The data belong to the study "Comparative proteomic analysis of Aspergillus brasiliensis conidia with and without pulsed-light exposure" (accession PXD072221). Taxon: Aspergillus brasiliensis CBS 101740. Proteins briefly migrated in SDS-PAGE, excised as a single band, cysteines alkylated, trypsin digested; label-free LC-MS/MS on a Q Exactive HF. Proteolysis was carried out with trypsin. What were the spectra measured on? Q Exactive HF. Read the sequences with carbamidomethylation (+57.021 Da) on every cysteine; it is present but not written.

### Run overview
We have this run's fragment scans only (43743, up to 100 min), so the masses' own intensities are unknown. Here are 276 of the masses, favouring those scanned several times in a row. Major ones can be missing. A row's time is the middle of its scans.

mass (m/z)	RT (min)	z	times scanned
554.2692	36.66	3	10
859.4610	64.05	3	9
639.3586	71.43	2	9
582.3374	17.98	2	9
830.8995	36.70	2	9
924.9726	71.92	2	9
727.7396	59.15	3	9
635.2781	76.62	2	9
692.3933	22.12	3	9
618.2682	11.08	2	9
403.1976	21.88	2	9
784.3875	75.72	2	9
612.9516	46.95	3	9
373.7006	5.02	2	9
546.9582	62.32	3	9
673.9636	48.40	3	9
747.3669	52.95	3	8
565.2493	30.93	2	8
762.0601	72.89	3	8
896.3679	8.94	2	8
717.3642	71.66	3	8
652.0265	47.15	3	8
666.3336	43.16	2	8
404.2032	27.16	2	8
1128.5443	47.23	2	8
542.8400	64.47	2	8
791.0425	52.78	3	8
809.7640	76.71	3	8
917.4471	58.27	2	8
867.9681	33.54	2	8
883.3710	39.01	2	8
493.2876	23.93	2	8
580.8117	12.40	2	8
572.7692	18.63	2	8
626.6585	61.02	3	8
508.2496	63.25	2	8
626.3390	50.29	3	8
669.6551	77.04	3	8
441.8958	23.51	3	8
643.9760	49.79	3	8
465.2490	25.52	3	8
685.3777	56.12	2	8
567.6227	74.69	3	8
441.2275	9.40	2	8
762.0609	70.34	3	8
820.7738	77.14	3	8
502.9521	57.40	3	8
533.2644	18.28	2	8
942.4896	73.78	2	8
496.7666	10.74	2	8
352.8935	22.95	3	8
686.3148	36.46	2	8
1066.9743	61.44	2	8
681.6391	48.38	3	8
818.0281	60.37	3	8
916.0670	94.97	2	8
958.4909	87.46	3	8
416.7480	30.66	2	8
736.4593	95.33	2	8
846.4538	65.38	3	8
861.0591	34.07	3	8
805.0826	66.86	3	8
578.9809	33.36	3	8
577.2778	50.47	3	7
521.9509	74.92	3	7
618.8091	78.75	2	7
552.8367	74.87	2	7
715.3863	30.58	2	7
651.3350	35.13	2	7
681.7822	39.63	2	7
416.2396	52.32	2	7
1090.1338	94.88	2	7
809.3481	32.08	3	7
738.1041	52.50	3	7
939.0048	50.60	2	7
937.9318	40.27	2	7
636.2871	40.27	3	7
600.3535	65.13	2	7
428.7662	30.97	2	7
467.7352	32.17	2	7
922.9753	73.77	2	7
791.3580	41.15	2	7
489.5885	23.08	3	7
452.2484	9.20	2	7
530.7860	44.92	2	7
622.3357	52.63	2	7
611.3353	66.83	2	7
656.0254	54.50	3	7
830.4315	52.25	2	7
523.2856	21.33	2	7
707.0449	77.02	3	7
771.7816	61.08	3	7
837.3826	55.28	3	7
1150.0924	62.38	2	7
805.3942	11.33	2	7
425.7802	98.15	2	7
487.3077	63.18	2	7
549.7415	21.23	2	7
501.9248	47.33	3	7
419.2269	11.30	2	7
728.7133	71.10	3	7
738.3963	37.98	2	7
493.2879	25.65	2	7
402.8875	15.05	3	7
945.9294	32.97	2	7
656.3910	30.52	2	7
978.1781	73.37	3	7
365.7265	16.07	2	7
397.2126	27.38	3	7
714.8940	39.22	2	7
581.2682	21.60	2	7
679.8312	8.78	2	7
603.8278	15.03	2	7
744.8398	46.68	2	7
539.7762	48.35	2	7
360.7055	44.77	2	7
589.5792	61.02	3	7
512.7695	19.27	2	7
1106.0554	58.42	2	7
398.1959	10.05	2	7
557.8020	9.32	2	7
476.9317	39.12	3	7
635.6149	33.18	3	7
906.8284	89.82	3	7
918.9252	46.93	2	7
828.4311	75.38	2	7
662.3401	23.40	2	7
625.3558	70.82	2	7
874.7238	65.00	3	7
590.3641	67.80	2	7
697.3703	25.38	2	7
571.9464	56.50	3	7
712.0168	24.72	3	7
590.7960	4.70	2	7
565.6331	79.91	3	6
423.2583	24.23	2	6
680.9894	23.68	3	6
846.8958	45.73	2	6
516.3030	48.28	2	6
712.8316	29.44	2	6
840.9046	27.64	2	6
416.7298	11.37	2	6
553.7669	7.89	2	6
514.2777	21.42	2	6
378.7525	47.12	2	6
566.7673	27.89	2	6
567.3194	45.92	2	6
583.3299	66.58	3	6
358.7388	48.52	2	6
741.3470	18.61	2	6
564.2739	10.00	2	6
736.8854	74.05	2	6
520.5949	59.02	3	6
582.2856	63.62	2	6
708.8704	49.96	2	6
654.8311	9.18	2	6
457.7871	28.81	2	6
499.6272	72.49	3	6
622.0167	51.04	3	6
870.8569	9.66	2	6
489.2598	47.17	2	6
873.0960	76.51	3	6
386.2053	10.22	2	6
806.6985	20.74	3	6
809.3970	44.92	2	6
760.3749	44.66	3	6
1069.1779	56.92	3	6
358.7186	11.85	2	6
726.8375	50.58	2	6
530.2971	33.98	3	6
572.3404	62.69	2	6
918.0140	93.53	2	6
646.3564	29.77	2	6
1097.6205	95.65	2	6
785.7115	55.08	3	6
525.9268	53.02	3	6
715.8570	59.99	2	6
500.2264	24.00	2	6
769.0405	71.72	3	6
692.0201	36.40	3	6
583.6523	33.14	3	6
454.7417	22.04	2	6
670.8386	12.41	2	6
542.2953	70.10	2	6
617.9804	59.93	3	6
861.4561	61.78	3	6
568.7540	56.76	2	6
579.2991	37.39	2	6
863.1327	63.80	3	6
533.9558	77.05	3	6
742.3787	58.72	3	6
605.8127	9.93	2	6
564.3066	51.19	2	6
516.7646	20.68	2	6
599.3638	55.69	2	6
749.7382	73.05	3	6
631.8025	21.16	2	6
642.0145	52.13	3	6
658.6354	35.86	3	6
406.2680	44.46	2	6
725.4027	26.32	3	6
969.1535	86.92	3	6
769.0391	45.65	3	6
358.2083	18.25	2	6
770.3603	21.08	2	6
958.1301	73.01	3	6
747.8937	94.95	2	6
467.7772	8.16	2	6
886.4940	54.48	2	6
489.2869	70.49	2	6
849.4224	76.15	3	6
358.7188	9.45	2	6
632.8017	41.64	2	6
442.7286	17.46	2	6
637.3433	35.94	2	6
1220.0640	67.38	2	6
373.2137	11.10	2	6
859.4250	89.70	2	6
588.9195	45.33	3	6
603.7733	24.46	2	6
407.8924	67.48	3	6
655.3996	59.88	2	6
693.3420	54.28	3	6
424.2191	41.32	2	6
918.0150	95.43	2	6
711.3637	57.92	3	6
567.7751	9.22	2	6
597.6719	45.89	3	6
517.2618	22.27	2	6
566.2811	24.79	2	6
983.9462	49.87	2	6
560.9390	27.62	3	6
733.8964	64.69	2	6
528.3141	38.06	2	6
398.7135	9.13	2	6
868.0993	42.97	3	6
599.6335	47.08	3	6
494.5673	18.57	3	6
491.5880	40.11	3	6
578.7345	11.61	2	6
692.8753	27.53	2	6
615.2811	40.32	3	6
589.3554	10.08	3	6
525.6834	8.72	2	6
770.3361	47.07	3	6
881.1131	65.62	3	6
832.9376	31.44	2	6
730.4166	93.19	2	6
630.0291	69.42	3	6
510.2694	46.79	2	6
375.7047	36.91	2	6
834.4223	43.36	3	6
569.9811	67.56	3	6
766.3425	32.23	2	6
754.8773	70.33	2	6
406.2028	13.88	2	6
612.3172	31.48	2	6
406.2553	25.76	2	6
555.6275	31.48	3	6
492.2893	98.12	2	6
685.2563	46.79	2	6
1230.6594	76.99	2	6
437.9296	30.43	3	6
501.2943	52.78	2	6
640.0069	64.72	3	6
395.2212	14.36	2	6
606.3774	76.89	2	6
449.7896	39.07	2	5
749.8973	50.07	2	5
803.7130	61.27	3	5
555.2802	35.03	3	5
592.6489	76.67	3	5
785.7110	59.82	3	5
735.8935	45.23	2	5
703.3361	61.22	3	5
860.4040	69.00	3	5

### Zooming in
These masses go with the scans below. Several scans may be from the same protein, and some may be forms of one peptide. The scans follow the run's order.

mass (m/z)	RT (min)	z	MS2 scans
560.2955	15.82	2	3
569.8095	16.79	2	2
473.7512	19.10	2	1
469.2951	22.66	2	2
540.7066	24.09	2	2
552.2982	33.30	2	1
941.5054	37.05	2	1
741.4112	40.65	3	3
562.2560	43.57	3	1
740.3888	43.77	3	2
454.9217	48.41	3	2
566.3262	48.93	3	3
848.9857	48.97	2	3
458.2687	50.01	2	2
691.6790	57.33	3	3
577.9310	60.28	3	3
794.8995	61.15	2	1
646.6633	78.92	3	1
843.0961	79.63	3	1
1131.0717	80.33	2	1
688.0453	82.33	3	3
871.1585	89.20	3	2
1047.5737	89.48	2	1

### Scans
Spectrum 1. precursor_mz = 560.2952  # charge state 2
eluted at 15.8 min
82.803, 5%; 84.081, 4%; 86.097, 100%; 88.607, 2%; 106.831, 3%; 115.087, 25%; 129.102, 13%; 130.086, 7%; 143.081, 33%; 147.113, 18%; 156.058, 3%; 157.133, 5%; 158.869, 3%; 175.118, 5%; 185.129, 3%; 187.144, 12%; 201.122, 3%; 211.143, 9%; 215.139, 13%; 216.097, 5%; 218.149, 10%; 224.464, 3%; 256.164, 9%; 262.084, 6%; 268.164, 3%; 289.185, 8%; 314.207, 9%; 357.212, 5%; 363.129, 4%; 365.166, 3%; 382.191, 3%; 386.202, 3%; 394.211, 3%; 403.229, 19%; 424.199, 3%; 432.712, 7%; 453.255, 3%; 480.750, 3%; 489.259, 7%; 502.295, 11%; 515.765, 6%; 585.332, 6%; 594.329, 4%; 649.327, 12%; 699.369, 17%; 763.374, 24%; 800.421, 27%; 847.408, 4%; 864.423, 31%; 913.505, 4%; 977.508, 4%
Likeliest peptide: AALTNM[Oxidation]VNAAK
Estimated confidence: confident, 99%
Protein: 5-methyltetrahydropteroyltriglutamate--homocysteine S-methyltransferase (ASPBRDRAFT_31046, A0A1L9UI03)
Peak labels:
84.081  imm K-17
86.097  imm L/I
115.087  a2
129.102  y1-18
130.086  y1-17
143.081  b2
147.113  y1
157.133  internal AL-28
185.129  internal AL
187.144  internal LT-28
201.122  y2-17
215.139  internal LT
216.097  internal TN
218.149  y2
256.164  b3
262.084  internal NM[Oxidation]
289.185  y3
357.212  b4
382.191  y7^2+
386.202  y4-17
403.229  y4
424.199  y8-17^2+
432.712  y8^2+
480.750  y9-17^2+
489.259  y9^2+
502.295  y5
515.765  y10-18^2+
585.332  y6-64
649.327  y6
763.374  y7
800.421  y8-64
847.408  y8-17
864.423  y8
913.505  y9-64
977.508  y9

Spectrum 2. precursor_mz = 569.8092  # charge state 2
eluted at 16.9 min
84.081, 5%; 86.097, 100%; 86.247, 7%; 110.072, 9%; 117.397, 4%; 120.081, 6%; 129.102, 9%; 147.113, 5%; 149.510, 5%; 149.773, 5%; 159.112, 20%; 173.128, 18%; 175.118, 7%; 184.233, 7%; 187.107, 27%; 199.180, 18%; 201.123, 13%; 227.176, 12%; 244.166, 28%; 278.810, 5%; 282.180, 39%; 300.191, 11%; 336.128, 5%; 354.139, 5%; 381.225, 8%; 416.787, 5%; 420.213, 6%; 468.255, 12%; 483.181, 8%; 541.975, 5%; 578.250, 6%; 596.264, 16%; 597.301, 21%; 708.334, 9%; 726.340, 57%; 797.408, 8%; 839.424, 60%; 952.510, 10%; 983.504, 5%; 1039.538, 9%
Likeliest peptide: VSIIEESHPK
Estimated confidence: confident, 99%
Protein: Alpha-1,4 glucan phosphorylase (ASPBRDRAFT_671154, A0A1L9UPZ3)
Peak labels:
84.081  imm K-17
86.097  imm L/I
110.072  imm H
129.102  y1-18
147.113  y1
159.112  a2
173.128  internal SI-28
187.107  b2
199.180  internal II-28
201.123  internal SI
227.176  internal II
244.166  y2
282.180  b3-18
300.191  b3
336.128  internal ESH-18
354.139  internal ESH
381.225  y3
420.213  y7^2+
468.255  y4
483.181  internal EESH
597.301  y5
708.334  y6-18
726.340  y6
839.424  y7
952.510  y8
1039.538  y9

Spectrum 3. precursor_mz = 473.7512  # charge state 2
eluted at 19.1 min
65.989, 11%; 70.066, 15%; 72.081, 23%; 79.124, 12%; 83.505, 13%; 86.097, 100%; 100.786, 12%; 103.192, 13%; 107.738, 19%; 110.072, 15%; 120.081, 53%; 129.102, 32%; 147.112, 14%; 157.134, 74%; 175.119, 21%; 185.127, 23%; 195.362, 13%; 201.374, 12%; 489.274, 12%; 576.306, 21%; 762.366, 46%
Likeliest peptide: AIDASGGLSR
Estimated confidence: probable, 90%
Protein: Vacuolar protein sorting-associated protein 17 (ASPBRDRAFT_46828, A0A1L9UAB8)
Peak labels:
86.097  imm L/I
157.134  a2
175.119  y1
185.127  b2
489.274  y5
576.306  y6
762.366  y8

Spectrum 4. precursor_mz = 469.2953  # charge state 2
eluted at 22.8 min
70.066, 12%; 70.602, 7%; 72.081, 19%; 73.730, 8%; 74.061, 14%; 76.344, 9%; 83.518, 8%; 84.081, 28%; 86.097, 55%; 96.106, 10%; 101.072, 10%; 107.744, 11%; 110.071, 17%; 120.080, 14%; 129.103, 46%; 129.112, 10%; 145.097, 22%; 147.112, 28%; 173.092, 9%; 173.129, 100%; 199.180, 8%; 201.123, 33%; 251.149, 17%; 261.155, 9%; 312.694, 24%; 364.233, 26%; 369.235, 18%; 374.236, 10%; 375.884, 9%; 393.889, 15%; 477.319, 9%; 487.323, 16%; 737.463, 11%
Likeliest peptide: TVIHLINK
Estimated confidence: confident, 99%
Protein: Alpha-1,4 glucan phosphorylase (ASPBRDRAFT_671154, A0A1L9UPZ3)
Peak labels:
72.081  imm V
74.061  a1
84.081  imm K-17
86.097  imm L/I
110.071  imm H
129.103  y1-18
147.112  y1
173.129  a2
201.123  b2
251.149  internal IH
261.155  y2
312.694  y5^2+
364.233  internal IHL
369.235  y6^2+
374.236  y3
477.319  internal IHLI
487.323  y4
737.463  y6

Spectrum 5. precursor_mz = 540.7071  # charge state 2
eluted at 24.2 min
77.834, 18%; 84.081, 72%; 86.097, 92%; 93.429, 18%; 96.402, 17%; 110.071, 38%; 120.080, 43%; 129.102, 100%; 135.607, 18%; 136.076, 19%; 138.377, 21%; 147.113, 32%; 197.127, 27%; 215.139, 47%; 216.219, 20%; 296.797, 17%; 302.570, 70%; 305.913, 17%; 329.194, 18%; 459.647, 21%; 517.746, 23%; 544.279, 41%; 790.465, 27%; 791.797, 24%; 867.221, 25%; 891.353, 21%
Likeliest peptide: unassigned

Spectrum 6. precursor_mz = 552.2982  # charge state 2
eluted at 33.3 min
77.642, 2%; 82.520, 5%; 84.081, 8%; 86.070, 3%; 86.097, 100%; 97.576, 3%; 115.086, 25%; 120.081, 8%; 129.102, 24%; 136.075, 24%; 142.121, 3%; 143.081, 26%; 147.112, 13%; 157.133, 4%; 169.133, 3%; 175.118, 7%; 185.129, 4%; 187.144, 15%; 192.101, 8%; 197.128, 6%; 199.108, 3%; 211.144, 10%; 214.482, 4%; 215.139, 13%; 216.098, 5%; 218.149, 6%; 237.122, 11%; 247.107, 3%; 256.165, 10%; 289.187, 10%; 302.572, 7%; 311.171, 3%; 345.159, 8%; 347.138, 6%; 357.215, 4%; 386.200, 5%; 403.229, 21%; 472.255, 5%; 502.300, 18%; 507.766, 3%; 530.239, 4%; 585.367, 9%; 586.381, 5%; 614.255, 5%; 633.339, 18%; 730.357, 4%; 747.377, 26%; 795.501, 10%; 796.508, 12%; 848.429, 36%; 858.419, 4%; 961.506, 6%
Compared with scan 1, the neutral mass is about 15.99 Da lighter. Shared peaks include scan 1's b2, b3, b4, y1, y2, y3, y4 and y5. Shifted by that mass: that scan's y6 to 633.339, y7 to 747.377, y8 to 848.429, y9 to 961.506.
Likeliest peptide: AALTNMVNAAK
Estimated confidence: confident, 99%
Protein: 5-methyltetrahydropteroyltriglutamate--homocysteine S-methyltransferase (ASPBRDRAFT_31046, A0A1L9UI03)
Peak labels:
84.081  imm K-17
86.097  imm L/I
115.086  a2
129.102  y1-18
143.081  b2
147.112  y1
157.133  internal AL-28
185.129  internal AL
187.144  internal LT-28
197.128  internal LT-18
215.139  internal LT
216.098  internal TN
218.149  y2
256.165  b3
289.187  y3
345.159  internal NMV
347.138  internal TNM
357.215  b4
386.200  y4-17
403.229  y4
472.255  y9-18^2+
502.300  y5
507.766  y10-18^2+
633.339  y6
730.357  y7-17
747.377  y7
848.429  y8
961.506  y9

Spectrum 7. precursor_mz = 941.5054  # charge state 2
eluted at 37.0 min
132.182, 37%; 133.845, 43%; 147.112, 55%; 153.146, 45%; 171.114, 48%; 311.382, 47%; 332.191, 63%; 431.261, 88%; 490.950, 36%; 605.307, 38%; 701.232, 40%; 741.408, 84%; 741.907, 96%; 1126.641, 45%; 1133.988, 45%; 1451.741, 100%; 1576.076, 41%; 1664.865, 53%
Likeliest peptide: AVTEGPAAVREQLEVNAK
Estimated confidence: probable, 90%
Protein: 5-methyltetrahydropteroyltriglutamate--homocysteine S-methyltransferase (ASPBRDRAFT_31046, A0A1L9UI03)
Peak labels:
147.112  y1
171.114  b2
332.191  y3
431.261  y4
605.307  b12^2+
741.408  y14^2+
741.907  y14^2+ M+1
1451.741  b14
1664.865  b16

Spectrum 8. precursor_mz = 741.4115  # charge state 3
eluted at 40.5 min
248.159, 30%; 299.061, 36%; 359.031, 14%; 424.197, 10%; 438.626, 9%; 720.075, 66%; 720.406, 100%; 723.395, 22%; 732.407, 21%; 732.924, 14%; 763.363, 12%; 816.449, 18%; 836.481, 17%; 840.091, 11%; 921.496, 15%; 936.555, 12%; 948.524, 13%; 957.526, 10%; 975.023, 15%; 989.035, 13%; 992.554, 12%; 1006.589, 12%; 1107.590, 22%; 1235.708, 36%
Likeliest peptide: CVRPPIIVGDISRPAPM[Oxidation]TVK
Estimated confidence: probable, 90%
Protein: 5-methyltetrahydropteroyltriglutamate--homocysteine S-methyltransferase (ASPBRDRAFT_31046, A0A1L9UI03)
Peak labels:
720.075  parent-64^3+
720.406  parent-64^3+ M+1
723.395  b6
732.407  b13^2+
816.449  b15^2+
836.481  b7
989.035  b18^2+
992.554  b9
1107.590  b10

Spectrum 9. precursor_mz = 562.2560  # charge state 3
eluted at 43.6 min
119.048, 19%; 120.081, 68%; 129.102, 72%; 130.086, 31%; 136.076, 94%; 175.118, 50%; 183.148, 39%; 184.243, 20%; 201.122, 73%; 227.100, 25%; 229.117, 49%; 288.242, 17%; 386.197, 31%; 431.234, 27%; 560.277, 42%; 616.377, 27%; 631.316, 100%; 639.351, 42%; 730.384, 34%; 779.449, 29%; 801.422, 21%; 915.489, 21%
Likeliest peptide: FNAGDYESAVAEQQR
Estimated confidence: probable, 90%
Protein: Alpha-1,4 glucan phosphorylase (ASPBRDRAFT_671154, A0A1L9UPZ3)
Peak labels:
120.081  imm F
136.076  imm Y
175.118  y1
431.234  y3
560.277  y4
631.316  y5
730.384  y6
801.422  y7

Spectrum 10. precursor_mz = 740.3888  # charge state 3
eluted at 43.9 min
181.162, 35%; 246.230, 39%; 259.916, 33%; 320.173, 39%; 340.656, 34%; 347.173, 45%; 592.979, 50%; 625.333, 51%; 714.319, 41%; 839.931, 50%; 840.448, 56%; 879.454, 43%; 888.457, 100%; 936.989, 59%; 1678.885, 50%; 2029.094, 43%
Likeliest peptide: QFAPPPDDTPELQNARPVVK
Estimated confidence: possible, 60%
Other possibilities: something else, possible, 40%
Protein: Vacuolar protein sorting-associated protein 17 (ASPBRDRAFT_46828, A0A1L9UAB8), if the peptide is right
Peak labels:
347.173  b3
839.931  y15^2+
879.454  y16-18^2+
888.457  y16^2+
936.989  y17^2+
1678.885  y15

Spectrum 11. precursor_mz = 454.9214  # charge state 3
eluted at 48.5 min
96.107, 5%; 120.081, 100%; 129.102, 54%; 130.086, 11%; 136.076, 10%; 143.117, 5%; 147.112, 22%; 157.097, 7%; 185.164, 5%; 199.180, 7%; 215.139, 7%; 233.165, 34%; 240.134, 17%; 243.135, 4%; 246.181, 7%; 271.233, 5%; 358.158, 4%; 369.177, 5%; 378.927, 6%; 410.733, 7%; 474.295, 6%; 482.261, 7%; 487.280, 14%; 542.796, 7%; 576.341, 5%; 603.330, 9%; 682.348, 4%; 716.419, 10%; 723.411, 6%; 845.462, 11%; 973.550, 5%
Likeliest peptide: FIEKEIEEVVK
Estimated confidence: confident, 99%
Protein: 5-methyltetrahydropteroyltriglutamate--homocysteine S-methyltransferase (ASPBRDRAFT_31046, A0A1L9UI03)
Peak labels:
120.081  imm F
129.102  y1-18
130.086  y1-17
147.112  y1
215.139  internal IE-28
233.165  a2
243.135  internal IE
246.181  y2
358.158  internal EEV
474.295  y4
487.280  y8^2+
542.796  y9-18^2+
603.330  y5
716.419  y6
845.462  y7
973.550  y8

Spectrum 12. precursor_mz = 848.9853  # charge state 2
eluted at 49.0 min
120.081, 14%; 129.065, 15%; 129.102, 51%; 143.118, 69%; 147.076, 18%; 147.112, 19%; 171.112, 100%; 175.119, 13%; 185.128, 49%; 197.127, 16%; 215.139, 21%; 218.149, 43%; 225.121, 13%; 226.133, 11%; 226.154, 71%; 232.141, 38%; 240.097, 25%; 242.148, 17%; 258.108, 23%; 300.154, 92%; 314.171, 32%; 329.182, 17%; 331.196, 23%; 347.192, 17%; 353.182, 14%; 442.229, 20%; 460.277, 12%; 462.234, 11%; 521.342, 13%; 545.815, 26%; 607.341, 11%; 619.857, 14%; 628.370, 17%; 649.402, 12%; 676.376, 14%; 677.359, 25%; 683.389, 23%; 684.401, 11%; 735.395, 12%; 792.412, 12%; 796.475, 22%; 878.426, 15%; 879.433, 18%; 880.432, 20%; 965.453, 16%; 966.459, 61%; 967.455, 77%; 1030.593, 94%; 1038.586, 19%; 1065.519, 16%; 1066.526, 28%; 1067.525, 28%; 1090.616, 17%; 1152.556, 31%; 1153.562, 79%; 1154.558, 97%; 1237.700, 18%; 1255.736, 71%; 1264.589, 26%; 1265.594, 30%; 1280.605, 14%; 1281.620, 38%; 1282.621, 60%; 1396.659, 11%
Likeliest peptide: LAEQPKPVVQFLEAK
Estimated confidence: confident, 99%
Protein: 5-methyltetrahydropteroyltriglutamate--homocysteine S-methyltransferase (ASPBRDRAFT_31046, A0A1L9UI03)
Peak labels:
120.081  imm F
129.102  y1-18
147.112  y1
185.128  b2
218.149  y2
314.171  b3
329.182  y3-18
347.192  y3
442.229  b4
460.277  y4
521.342  internal PKPVV
545.815  b10^2+
607.341  y5
619.857  y11-17^2+
628.370  y11^2+
649.402  internal PKPVVQ
683.389  y12-18^2+
684.401  internal PVVQFL
735.395  y6
1030.593  y9
1090.616  b10
1237.700  b11
1255.736  y11

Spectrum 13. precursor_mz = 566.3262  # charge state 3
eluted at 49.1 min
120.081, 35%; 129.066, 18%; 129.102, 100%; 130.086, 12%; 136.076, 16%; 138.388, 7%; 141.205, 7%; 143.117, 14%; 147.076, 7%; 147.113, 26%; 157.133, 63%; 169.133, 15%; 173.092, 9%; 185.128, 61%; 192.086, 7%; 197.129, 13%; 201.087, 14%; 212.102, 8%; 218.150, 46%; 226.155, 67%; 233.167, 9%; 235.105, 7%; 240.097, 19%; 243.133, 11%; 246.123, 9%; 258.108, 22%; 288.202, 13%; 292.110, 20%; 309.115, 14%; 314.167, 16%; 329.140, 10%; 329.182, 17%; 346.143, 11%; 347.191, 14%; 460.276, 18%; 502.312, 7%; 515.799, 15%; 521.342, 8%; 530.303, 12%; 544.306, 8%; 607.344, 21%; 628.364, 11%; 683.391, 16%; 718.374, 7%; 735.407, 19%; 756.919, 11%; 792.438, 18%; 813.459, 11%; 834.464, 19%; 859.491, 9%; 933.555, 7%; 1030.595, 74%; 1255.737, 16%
The same neutral mass as scan 12, in a different charge state and at about the same time. Shared peaks include that scan's y2, y3, y4, y5, y6, y9, y11 and y11^2+.
Likeliest peptide: LAEQPKPVVQFLEAK
Estimated confidence: confident, 99%
Protein: 5-methyltetrahydropteroyltriglutamate--homocysteine S-methyltransferase (ASPBRDRAFT_31046, A0A1L9UI03)
Peak labels:
120.081  imm F
129.102  y1-18
130.086  y1-17
147.113  y1
157.133  a2
169.133  internal PV-28
173.092  internal AE-28
185.128  b2
197.129  internal PV
201.087  internal AE
218.150  y2
226.155  internal PK
240.097  internal EQ-18
243.133  internal LE
258.108  internal EQ
314.167  b3
329.182  y3-18
347.191  y3
460.276  y4
515.799  y9^2+
521.342  internal PKPVV
607.344  y5
628.364  y11^2+
683.391  y12-18^2+
718.374  y6-17
735.407  y6
756.919  y13^2+
792.438  y14^2+
834.464  y7
933.555  y8
1030.595  y9
1255.737  y11

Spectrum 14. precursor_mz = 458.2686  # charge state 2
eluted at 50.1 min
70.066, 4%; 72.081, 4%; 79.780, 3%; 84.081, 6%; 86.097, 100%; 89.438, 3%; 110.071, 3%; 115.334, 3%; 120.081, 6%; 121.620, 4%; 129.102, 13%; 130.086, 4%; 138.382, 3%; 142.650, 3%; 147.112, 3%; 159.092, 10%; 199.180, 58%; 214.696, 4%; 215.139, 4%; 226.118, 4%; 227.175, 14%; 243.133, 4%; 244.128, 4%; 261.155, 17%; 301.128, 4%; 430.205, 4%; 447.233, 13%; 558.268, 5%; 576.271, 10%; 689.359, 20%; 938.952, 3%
Likeliest peptide: LIIEWNK
Estimated confidence: confident, 99%
Protein: Alpha-1,4 glucan phosphorylase (ASPBRDRAFT_671154, A0A1L9UPZ3)
Peak labels:
84.081  imm K-17
86.097  imm L/I
129.102  y1-18
130.086  y1-17
147.112  y1
159.092  imm W
199.180  a2
215.139  internal IE-28
227.175  b2
243.133  internal IE
244.128  y2-17
261.155  y2
301.128  internal WN
430.205  y3-17
447.233  y3
558.268  y4-18
576.271  y4
689.359  y5

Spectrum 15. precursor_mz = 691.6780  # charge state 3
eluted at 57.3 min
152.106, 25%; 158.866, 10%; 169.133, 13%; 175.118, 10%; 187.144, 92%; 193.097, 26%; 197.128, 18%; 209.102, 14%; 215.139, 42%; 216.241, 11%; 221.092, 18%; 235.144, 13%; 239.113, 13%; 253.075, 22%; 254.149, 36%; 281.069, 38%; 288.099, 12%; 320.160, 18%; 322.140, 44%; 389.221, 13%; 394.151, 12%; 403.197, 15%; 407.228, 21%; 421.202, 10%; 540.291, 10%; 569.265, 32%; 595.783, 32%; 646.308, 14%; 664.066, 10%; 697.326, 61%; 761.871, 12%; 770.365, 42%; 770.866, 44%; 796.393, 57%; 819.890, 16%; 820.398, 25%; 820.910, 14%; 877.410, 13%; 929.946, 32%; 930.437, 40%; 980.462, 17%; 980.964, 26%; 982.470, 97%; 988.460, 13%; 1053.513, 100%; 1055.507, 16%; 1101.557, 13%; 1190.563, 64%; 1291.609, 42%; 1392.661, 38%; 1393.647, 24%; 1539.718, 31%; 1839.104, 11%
Likeliest peptide: LTGYVFTTHAWVQSYGSR
Estimated confidence: confident, 99%
Protein: 5-methyltetrahydropteroyltriglutamate--homocysteine S-methyltransferase (ASPBRDRAFT_31046, A0A1L9UI03)
Peak labels:
175.118  y1
187.144  a2
193.097  internal GY-28
197.128  b2-18
209.102  internal HA
215.139  b2
221.092  internal GY
239.113  internal TH
254.149  b3-18
320.160  internal GYV
322.140  internal TGY
569.265  y5
595.783  y10^2+
646.308  y11^2+
697.326  y6
770.365  y13^2+
770.866  y13^2+ M+1
796.393  y7
819.890  y14^2+
820.398  y14^2+ M+1
929.946  y16^2+
980.462  y17^2+
980.964  y17^2+ M+1
982.470  y8
1053.513  y9
1190.563  y10
1291.609  y11
1392.661  y12
1539.718  y13

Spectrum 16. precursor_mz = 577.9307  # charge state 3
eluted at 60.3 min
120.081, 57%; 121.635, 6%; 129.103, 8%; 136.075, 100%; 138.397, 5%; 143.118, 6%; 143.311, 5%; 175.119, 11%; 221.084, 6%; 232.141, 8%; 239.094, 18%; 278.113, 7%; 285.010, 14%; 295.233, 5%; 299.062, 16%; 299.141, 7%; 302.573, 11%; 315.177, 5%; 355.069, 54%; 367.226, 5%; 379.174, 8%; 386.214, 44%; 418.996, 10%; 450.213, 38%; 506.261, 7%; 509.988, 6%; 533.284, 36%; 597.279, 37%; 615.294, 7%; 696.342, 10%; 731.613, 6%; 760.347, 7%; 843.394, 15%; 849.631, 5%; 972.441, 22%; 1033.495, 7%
Likeliest peptide: YNLHSLDEYFAM[Oxidation]GR
Estimated confidence: confident, 99%
Protein: 5-methyltetrahydropteroyltriglutamate--homocysteine S-methyltransferase (ASPBRDRAFT_31046, A0A1L9UI03)
Peak labels:
120.081  imm F
136.075  imm Y
175.119  y1
232.141  y2
278.113  b2
299.141  y5^2+
315.177  y3-64
379.174  y3
386.214  y4-64
450.213  y4
533.284  y5-64
597.279  y5
615.294  b5
696.342  y6-64
760.347  y6
843.394  b7
972.441  b8

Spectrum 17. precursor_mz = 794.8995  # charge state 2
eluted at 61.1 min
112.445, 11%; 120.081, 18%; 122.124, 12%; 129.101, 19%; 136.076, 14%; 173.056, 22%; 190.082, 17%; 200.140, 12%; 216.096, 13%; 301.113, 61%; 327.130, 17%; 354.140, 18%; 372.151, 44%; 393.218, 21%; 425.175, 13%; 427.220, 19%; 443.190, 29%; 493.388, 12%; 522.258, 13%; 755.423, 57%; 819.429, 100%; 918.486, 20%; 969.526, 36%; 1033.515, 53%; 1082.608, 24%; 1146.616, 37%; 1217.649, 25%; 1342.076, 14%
Likeliest peptide: DGQAAIDVPSLEM[Oxidation]VK
Estimated confidence: confident, 99%
Protein: 5-methyltetrahydropteroyltriglutamate--homocysteine S-methyltransferase (ASPBRDRAFT_31046, A0A1L9UI03)
Peak labels:
129.101  y1-18
173.056  b2
301.113  b3
354.140  b4-18
372.151  b4
393.218  y3
425.175  b5-18
427.220  internal PSLE
443.190  b5
522.258  y4
819.429  y7
918.486  y8
969.526  y9-64
1033.515  y9
1082.608  y10-64
1146.616  y10
1217.649  y11

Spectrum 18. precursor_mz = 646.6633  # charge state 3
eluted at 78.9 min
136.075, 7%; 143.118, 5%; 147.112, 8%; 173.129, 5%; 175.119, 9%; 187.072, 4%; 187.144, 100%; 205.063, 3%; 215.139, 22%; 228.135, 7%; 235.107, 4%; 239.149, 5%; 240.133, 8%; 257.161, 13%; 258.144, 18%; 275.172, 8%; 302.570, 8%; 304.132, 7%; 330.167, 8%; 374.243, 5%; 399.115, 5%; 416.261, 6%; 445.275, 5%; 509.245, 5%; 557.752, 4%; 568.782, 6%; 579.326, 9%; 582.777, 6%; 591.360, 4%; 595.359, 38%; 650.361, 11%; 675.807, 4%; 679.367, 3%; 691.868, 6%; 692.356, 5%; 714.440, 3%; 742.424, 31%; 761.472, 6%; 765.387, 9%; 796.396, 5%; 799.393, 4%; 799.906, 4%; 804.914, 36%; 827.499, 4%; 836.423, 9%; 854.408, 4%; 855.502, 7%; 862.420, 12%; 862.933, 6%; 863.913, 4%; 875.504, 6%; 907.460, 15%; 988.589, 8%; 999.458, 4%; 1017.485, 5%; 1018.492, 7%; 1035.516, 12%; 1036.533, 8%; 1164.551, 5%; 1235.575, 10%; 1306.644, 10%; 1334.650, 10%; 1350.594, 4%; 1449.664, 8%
Likeliest peptide: TLDPEVRDWFSFAVQK
Estimated confidence: confident, 99%
Protein: 5-methyltetrahydropteroyltriglutamate--homocysteine S-methyltransferase (ASPBRDRAFT_31046, A0A1L9UI03)
Peak labels:
147.112  y1
187.144  a2
215.139  b2
257.161  y2-18
258.144  y2-17
275.172  y2
330.167  b3
374.243  y3
445.275  y4
679.367  y6
691.868  y11^2+
796.396  y13-17^2+
804.914  y13^2+
862.420  y14^2+

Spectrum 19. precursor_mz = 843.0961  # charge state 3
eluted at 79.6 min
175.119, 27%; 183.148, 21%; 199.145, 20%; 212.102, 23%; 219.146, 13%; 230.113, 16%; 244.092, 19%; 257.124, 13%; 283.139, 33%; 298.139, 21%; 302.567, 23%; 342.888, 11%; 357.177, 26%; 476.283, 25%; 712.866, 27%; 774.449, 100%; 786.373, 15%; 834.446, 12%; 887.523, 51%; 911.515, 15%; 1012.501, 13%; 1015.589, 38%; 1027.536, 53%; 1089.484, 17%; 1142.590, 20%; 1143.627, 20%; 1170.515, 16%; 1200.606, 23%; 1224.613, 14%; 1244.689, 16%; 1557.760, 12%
Likeliest peptide: QDLPNAM[Oxidation]SPAEITQQLGLQSLTR
Estimated confidence: probable, 90%
Protein: ADP-ribosylation factor (ASPBRDRAFT_41524, A0A1L9UQ17)
Peak labels:
175.119  y1
212.102  internal PN
230.113  internal TQ
244.092  b2
257.124  internal QQ
283.139  internal PNA
298.139  internal PAE
357.177  b3
476.283  y4
774.449  y7
887.523  y8
1015.589  y9
1142.590  y21^2+
1143.627  y10
1170.515  b11
1244.689  y11

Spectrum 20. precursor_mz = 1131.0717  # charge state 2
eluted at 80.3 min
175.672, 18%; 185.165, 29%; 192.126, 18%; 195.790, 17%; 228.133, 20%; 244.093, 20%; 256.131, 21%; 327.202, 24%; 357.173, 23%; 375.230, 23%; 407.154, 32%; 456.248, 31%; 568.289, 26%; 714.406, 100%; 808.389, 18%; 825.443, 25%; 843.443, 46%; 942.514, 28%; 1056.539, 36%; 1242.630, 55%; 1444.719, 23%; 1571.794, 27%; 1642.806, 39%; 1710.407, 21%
Likeliest peptide: VINEYAESIWNVEPLEVEK
Estimated confidence: confident, 99%
Protein: Alpha-1,4 glucan phosphorylase (ASPBRDRAFT_671154, A0A1L9UPZ3)
Peak labels:
185.165  a2
228.133  internal IN
244.093  internal NE
327.202  b3
375.230  y3
407.154  internal NEY
456.248  b4
714.406  y6
825.443  y7-18
843.443  y7
942.514  y8
1056.539  y9
1242.630  y10
1571.794  y13
1642.806  y14

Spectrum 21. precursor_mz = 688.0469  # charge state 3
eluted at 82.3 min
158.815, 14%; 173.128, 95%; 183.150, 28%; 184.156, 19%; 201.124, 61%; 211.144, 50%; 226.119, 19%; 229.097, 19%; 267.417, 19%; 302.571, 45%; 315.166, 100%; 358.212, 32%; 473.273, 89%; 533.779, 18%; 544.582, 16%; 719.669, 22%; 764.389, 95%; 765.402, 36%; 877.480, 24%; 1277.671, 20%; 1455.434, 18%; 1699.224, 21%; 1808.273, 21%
Likeliest peptide: SINLPLFPTTTIGSFPQTK
Estimated confidence: probable, 90%
Protein: 5-methyltetrahydropteroyltriglutamate--homocysteine S-methyltransferase (ASPBRDRAFT_31046, A0A1L9UI03)
Peak labels:
173.128  a2
183.150  internal LP-28
201.124  b2
211.144  internal LP
226.119  internal PQ
315.166  b3
358.212  y3-18
473.273  y4
764.389  y7
877.480  y8
1277.671  y12

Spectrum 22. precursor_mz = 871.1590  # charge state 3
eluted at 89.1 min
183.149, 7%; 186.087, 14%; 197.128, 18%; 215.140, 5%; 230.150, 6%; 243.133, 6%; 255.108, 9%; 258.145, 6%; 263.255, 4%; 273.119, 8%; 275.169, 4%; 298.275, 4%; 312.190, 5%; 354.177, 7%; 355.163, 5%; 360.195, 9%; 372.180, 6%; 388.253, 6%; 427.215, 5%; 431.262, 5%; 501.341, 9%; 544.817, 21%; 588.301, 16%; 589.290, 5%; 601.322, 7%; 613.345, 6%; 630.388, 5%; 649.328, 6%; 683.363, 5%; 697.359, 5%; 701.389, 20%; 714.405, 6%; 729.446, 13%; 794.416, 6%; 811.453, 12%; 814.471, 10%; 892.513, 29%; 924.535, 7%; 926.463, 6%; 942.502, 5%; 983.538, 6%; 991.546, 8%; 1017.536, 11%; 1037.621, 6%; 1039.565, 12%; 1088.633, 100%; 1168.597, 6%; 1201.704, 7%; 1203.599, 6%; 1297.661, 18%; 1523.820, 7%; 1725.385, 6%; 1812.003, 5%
Likeliest peptide: GQSVDPITKIEELLPVYVELLQK
Estimated confidence: confident, 99%
Protein: 5-methyltetrahydropteroyltriglutamate--homocysteine S-methyltransferase (ASPBRDRAFT_31046, A0A1L9UI03)
Peak labels:
186.087  b2
197.128  internal PV
215.140  internal IT
230.150  internal TK
243.133  internal IE
255.108  b3-18
258.145  y2-17
273.119  b3
275.169  y2
312.190  internal PIT
354.177  b4-18
355.163  b4-17
388.253  y3
427.215  internal DPIT
501.341  y4
544.817  y9^2+
588.301  internal PVYVE
613.345  y5-17
630.388  y5
649.328  b12^2+
697.359  b7
701.389  internal PVYVEL
729.446  y6
892.513  y7
991.546  b18^2+
1039.565  b10
1088.633  y9
1201.704  y10
1297.661  b12
1523.820  b14

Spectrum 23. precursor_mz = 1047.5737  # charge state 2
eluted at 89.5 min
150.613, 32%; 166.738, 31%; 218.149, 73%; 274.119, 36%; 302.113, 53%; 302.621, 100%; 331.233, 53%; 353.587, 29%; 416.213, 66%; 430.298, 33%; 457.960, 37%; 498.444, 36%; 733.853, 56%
Likeliest peptide: DWFSFAVQKLDEVVVIAK
Estimated confidence: probable, 90%
Protein: 5-methyltetrahydropteroyltriglutamate--homocysteine S-methyltransferase (ASPBRDRAFT_31046, A0A1L9UI03)
Peak labels:
218.149  y2
274.119  a2
302.113  b2
331.233  y3
430.298  y4
733.853  b12^2+

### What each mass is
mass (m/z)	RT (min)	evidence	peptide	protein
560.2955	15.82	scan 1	AALTNM[Oxidation]VNAAK	5-methyltetrahydropteroyltriglutamate--homocysteine S-methyltransferase (A0A1L9UI03)
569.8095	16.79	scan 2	VSIIEESHPK	Alpha-1,4 glucan phosphorylase (A0A1L9UPZ3)
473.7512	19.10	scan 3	AIDASGGLSR	Vacuolar protein sorting-associated protein 17 (A0A1L9UAB8)
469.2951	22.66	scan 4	TVIHLINK	Alpha-1,4 glucan phosphorylase (A0A1L9UPZ3)
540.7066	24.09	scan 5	unknown	-
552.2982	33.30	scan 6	AALTNMVNAAK	5-methyltetrahydropteroyltriglutamate--homocysteine S-methyltransferase (A0A1L9UI03)
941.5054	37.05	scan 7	AVTEGPAAVREQLEVNAK	5-methyltetrahydropteroyltriglutamate--homocysteine S-methyltransferase (A0A1L9UI03)
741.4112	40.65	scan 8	CVRPPIIVGDISRPAPM[Oxidation]TVK	5-methyltetrahydropteroyltriglutamate--homocysteine S-methyltransferase (A0A1L9UI03)
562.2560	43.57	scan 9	FNAGDYESAVAEQQR	Alpha-1,4 glucan phosphorylase (A0A1L9UPZ3)
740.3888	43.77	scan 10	QFAPPPDDTPELQNARPVVK (uncertain)	Vacuolar protein sorting-associated protein 17 (A0A1L9UAB8), if the peptide is right
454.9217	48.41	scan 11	FIEKEIEEVVK	5-methyltetrahydropteroyltriglutamate--homocysteine S-methyltransferase (A0A1L9UI03)
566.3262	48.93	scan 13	LAEQPKPVVQFLEAK	5-methyltetrahydropteroyltriglutamate--homocysteine S-methyltransferase (A0A1L9UI03)
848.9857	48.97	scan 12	LAEQPKPVVQFLEAK	5-methyltetrahydropteroyltriglutamate--homocysteine S-methyltransferase (A0A1L9UI03)
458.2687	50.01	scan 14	LIIEWNK	Alpha-1,4 glucan phosphorylase (A0A1L9UPZ3)
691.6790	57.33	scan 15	LTGYVFTTHAWVQSYGSR	5-methyltetrahydropteroyltriglutamate--homocysteine S-methyltransferase (A0A1L9UI03)
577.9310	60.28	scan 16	YNLHSLDEYFAM[Oxidation]GR	5-methyltetrahydropteroyltriglutamate--homocysteine S-methyltransferase (A0A1L9UI03)
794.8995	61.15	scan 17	DGQAAIDVPSLEM[Oxidation]VK	5-methyltetrahydropteroyltriglutamate--homocysteine S-methyltransferase (A0A1L9UI03)
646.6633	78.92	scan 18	TLDPEVRDWFSFAVQK	5-methyltetrahydropteroyltriglutamate--homocysteine S-methyltransferase (A0A1L9UI03)
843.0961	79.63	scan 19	QDLPNAM[Oxidation]SPAEITQQLGLQSLTR	ADP-ribosylation factor (A0A1L9UQ17)
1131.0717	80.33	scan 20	VINEYAESIWNVEPLEVEK	Alpha-1,4 glucan phosphorylase (A0A1L9UPZ3)
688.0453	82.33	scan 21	SINLPLFPTTTIGSFPQTK	5-methyltetrahydropteroyltriglutamate--homocysteine S-methyltransferase (A0A1L9UI03)
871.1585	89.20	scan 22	GQSVDPITKIEELLPVYVELLQK	5-methyltetrahydropteroyltriglutamate--homocysteine S-methyltransferase (A0A1L9UI03)
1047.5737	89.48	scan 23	DWFSFAVQKLDEVVVIAK	5-methyltetrahydropteroyltriglutamate--homocysteine S-methyltransferase (A0A1L9UI03)

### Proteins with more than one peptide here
- Scans 1, 6, 7, 8, 11, 12, 13, 15, 16, 17, 18, 21, 22 and 23: 12 peptides of 5-methyltetrahydropteroyltriglutamate--homocysteine S-methyltransferase (ASPBRDRAFT_31046, A0A1L9UI03). These scans cover residues 86-99, 107-121, 142-156, 181-203, 351-393, 437-455, 477-487, 515-552 and 756-766 of its 774 residues.
- Scans 2, 4, 9, 14 and 20: 5 peptides of Alpha-1,4 glucan phosphorylase (ASPBRDRAFT_671154, A0A1L9UPZ3). These scans cover residues 111-117, 310-324, 473-482, 668-675 and 863-881 of its 881 residues.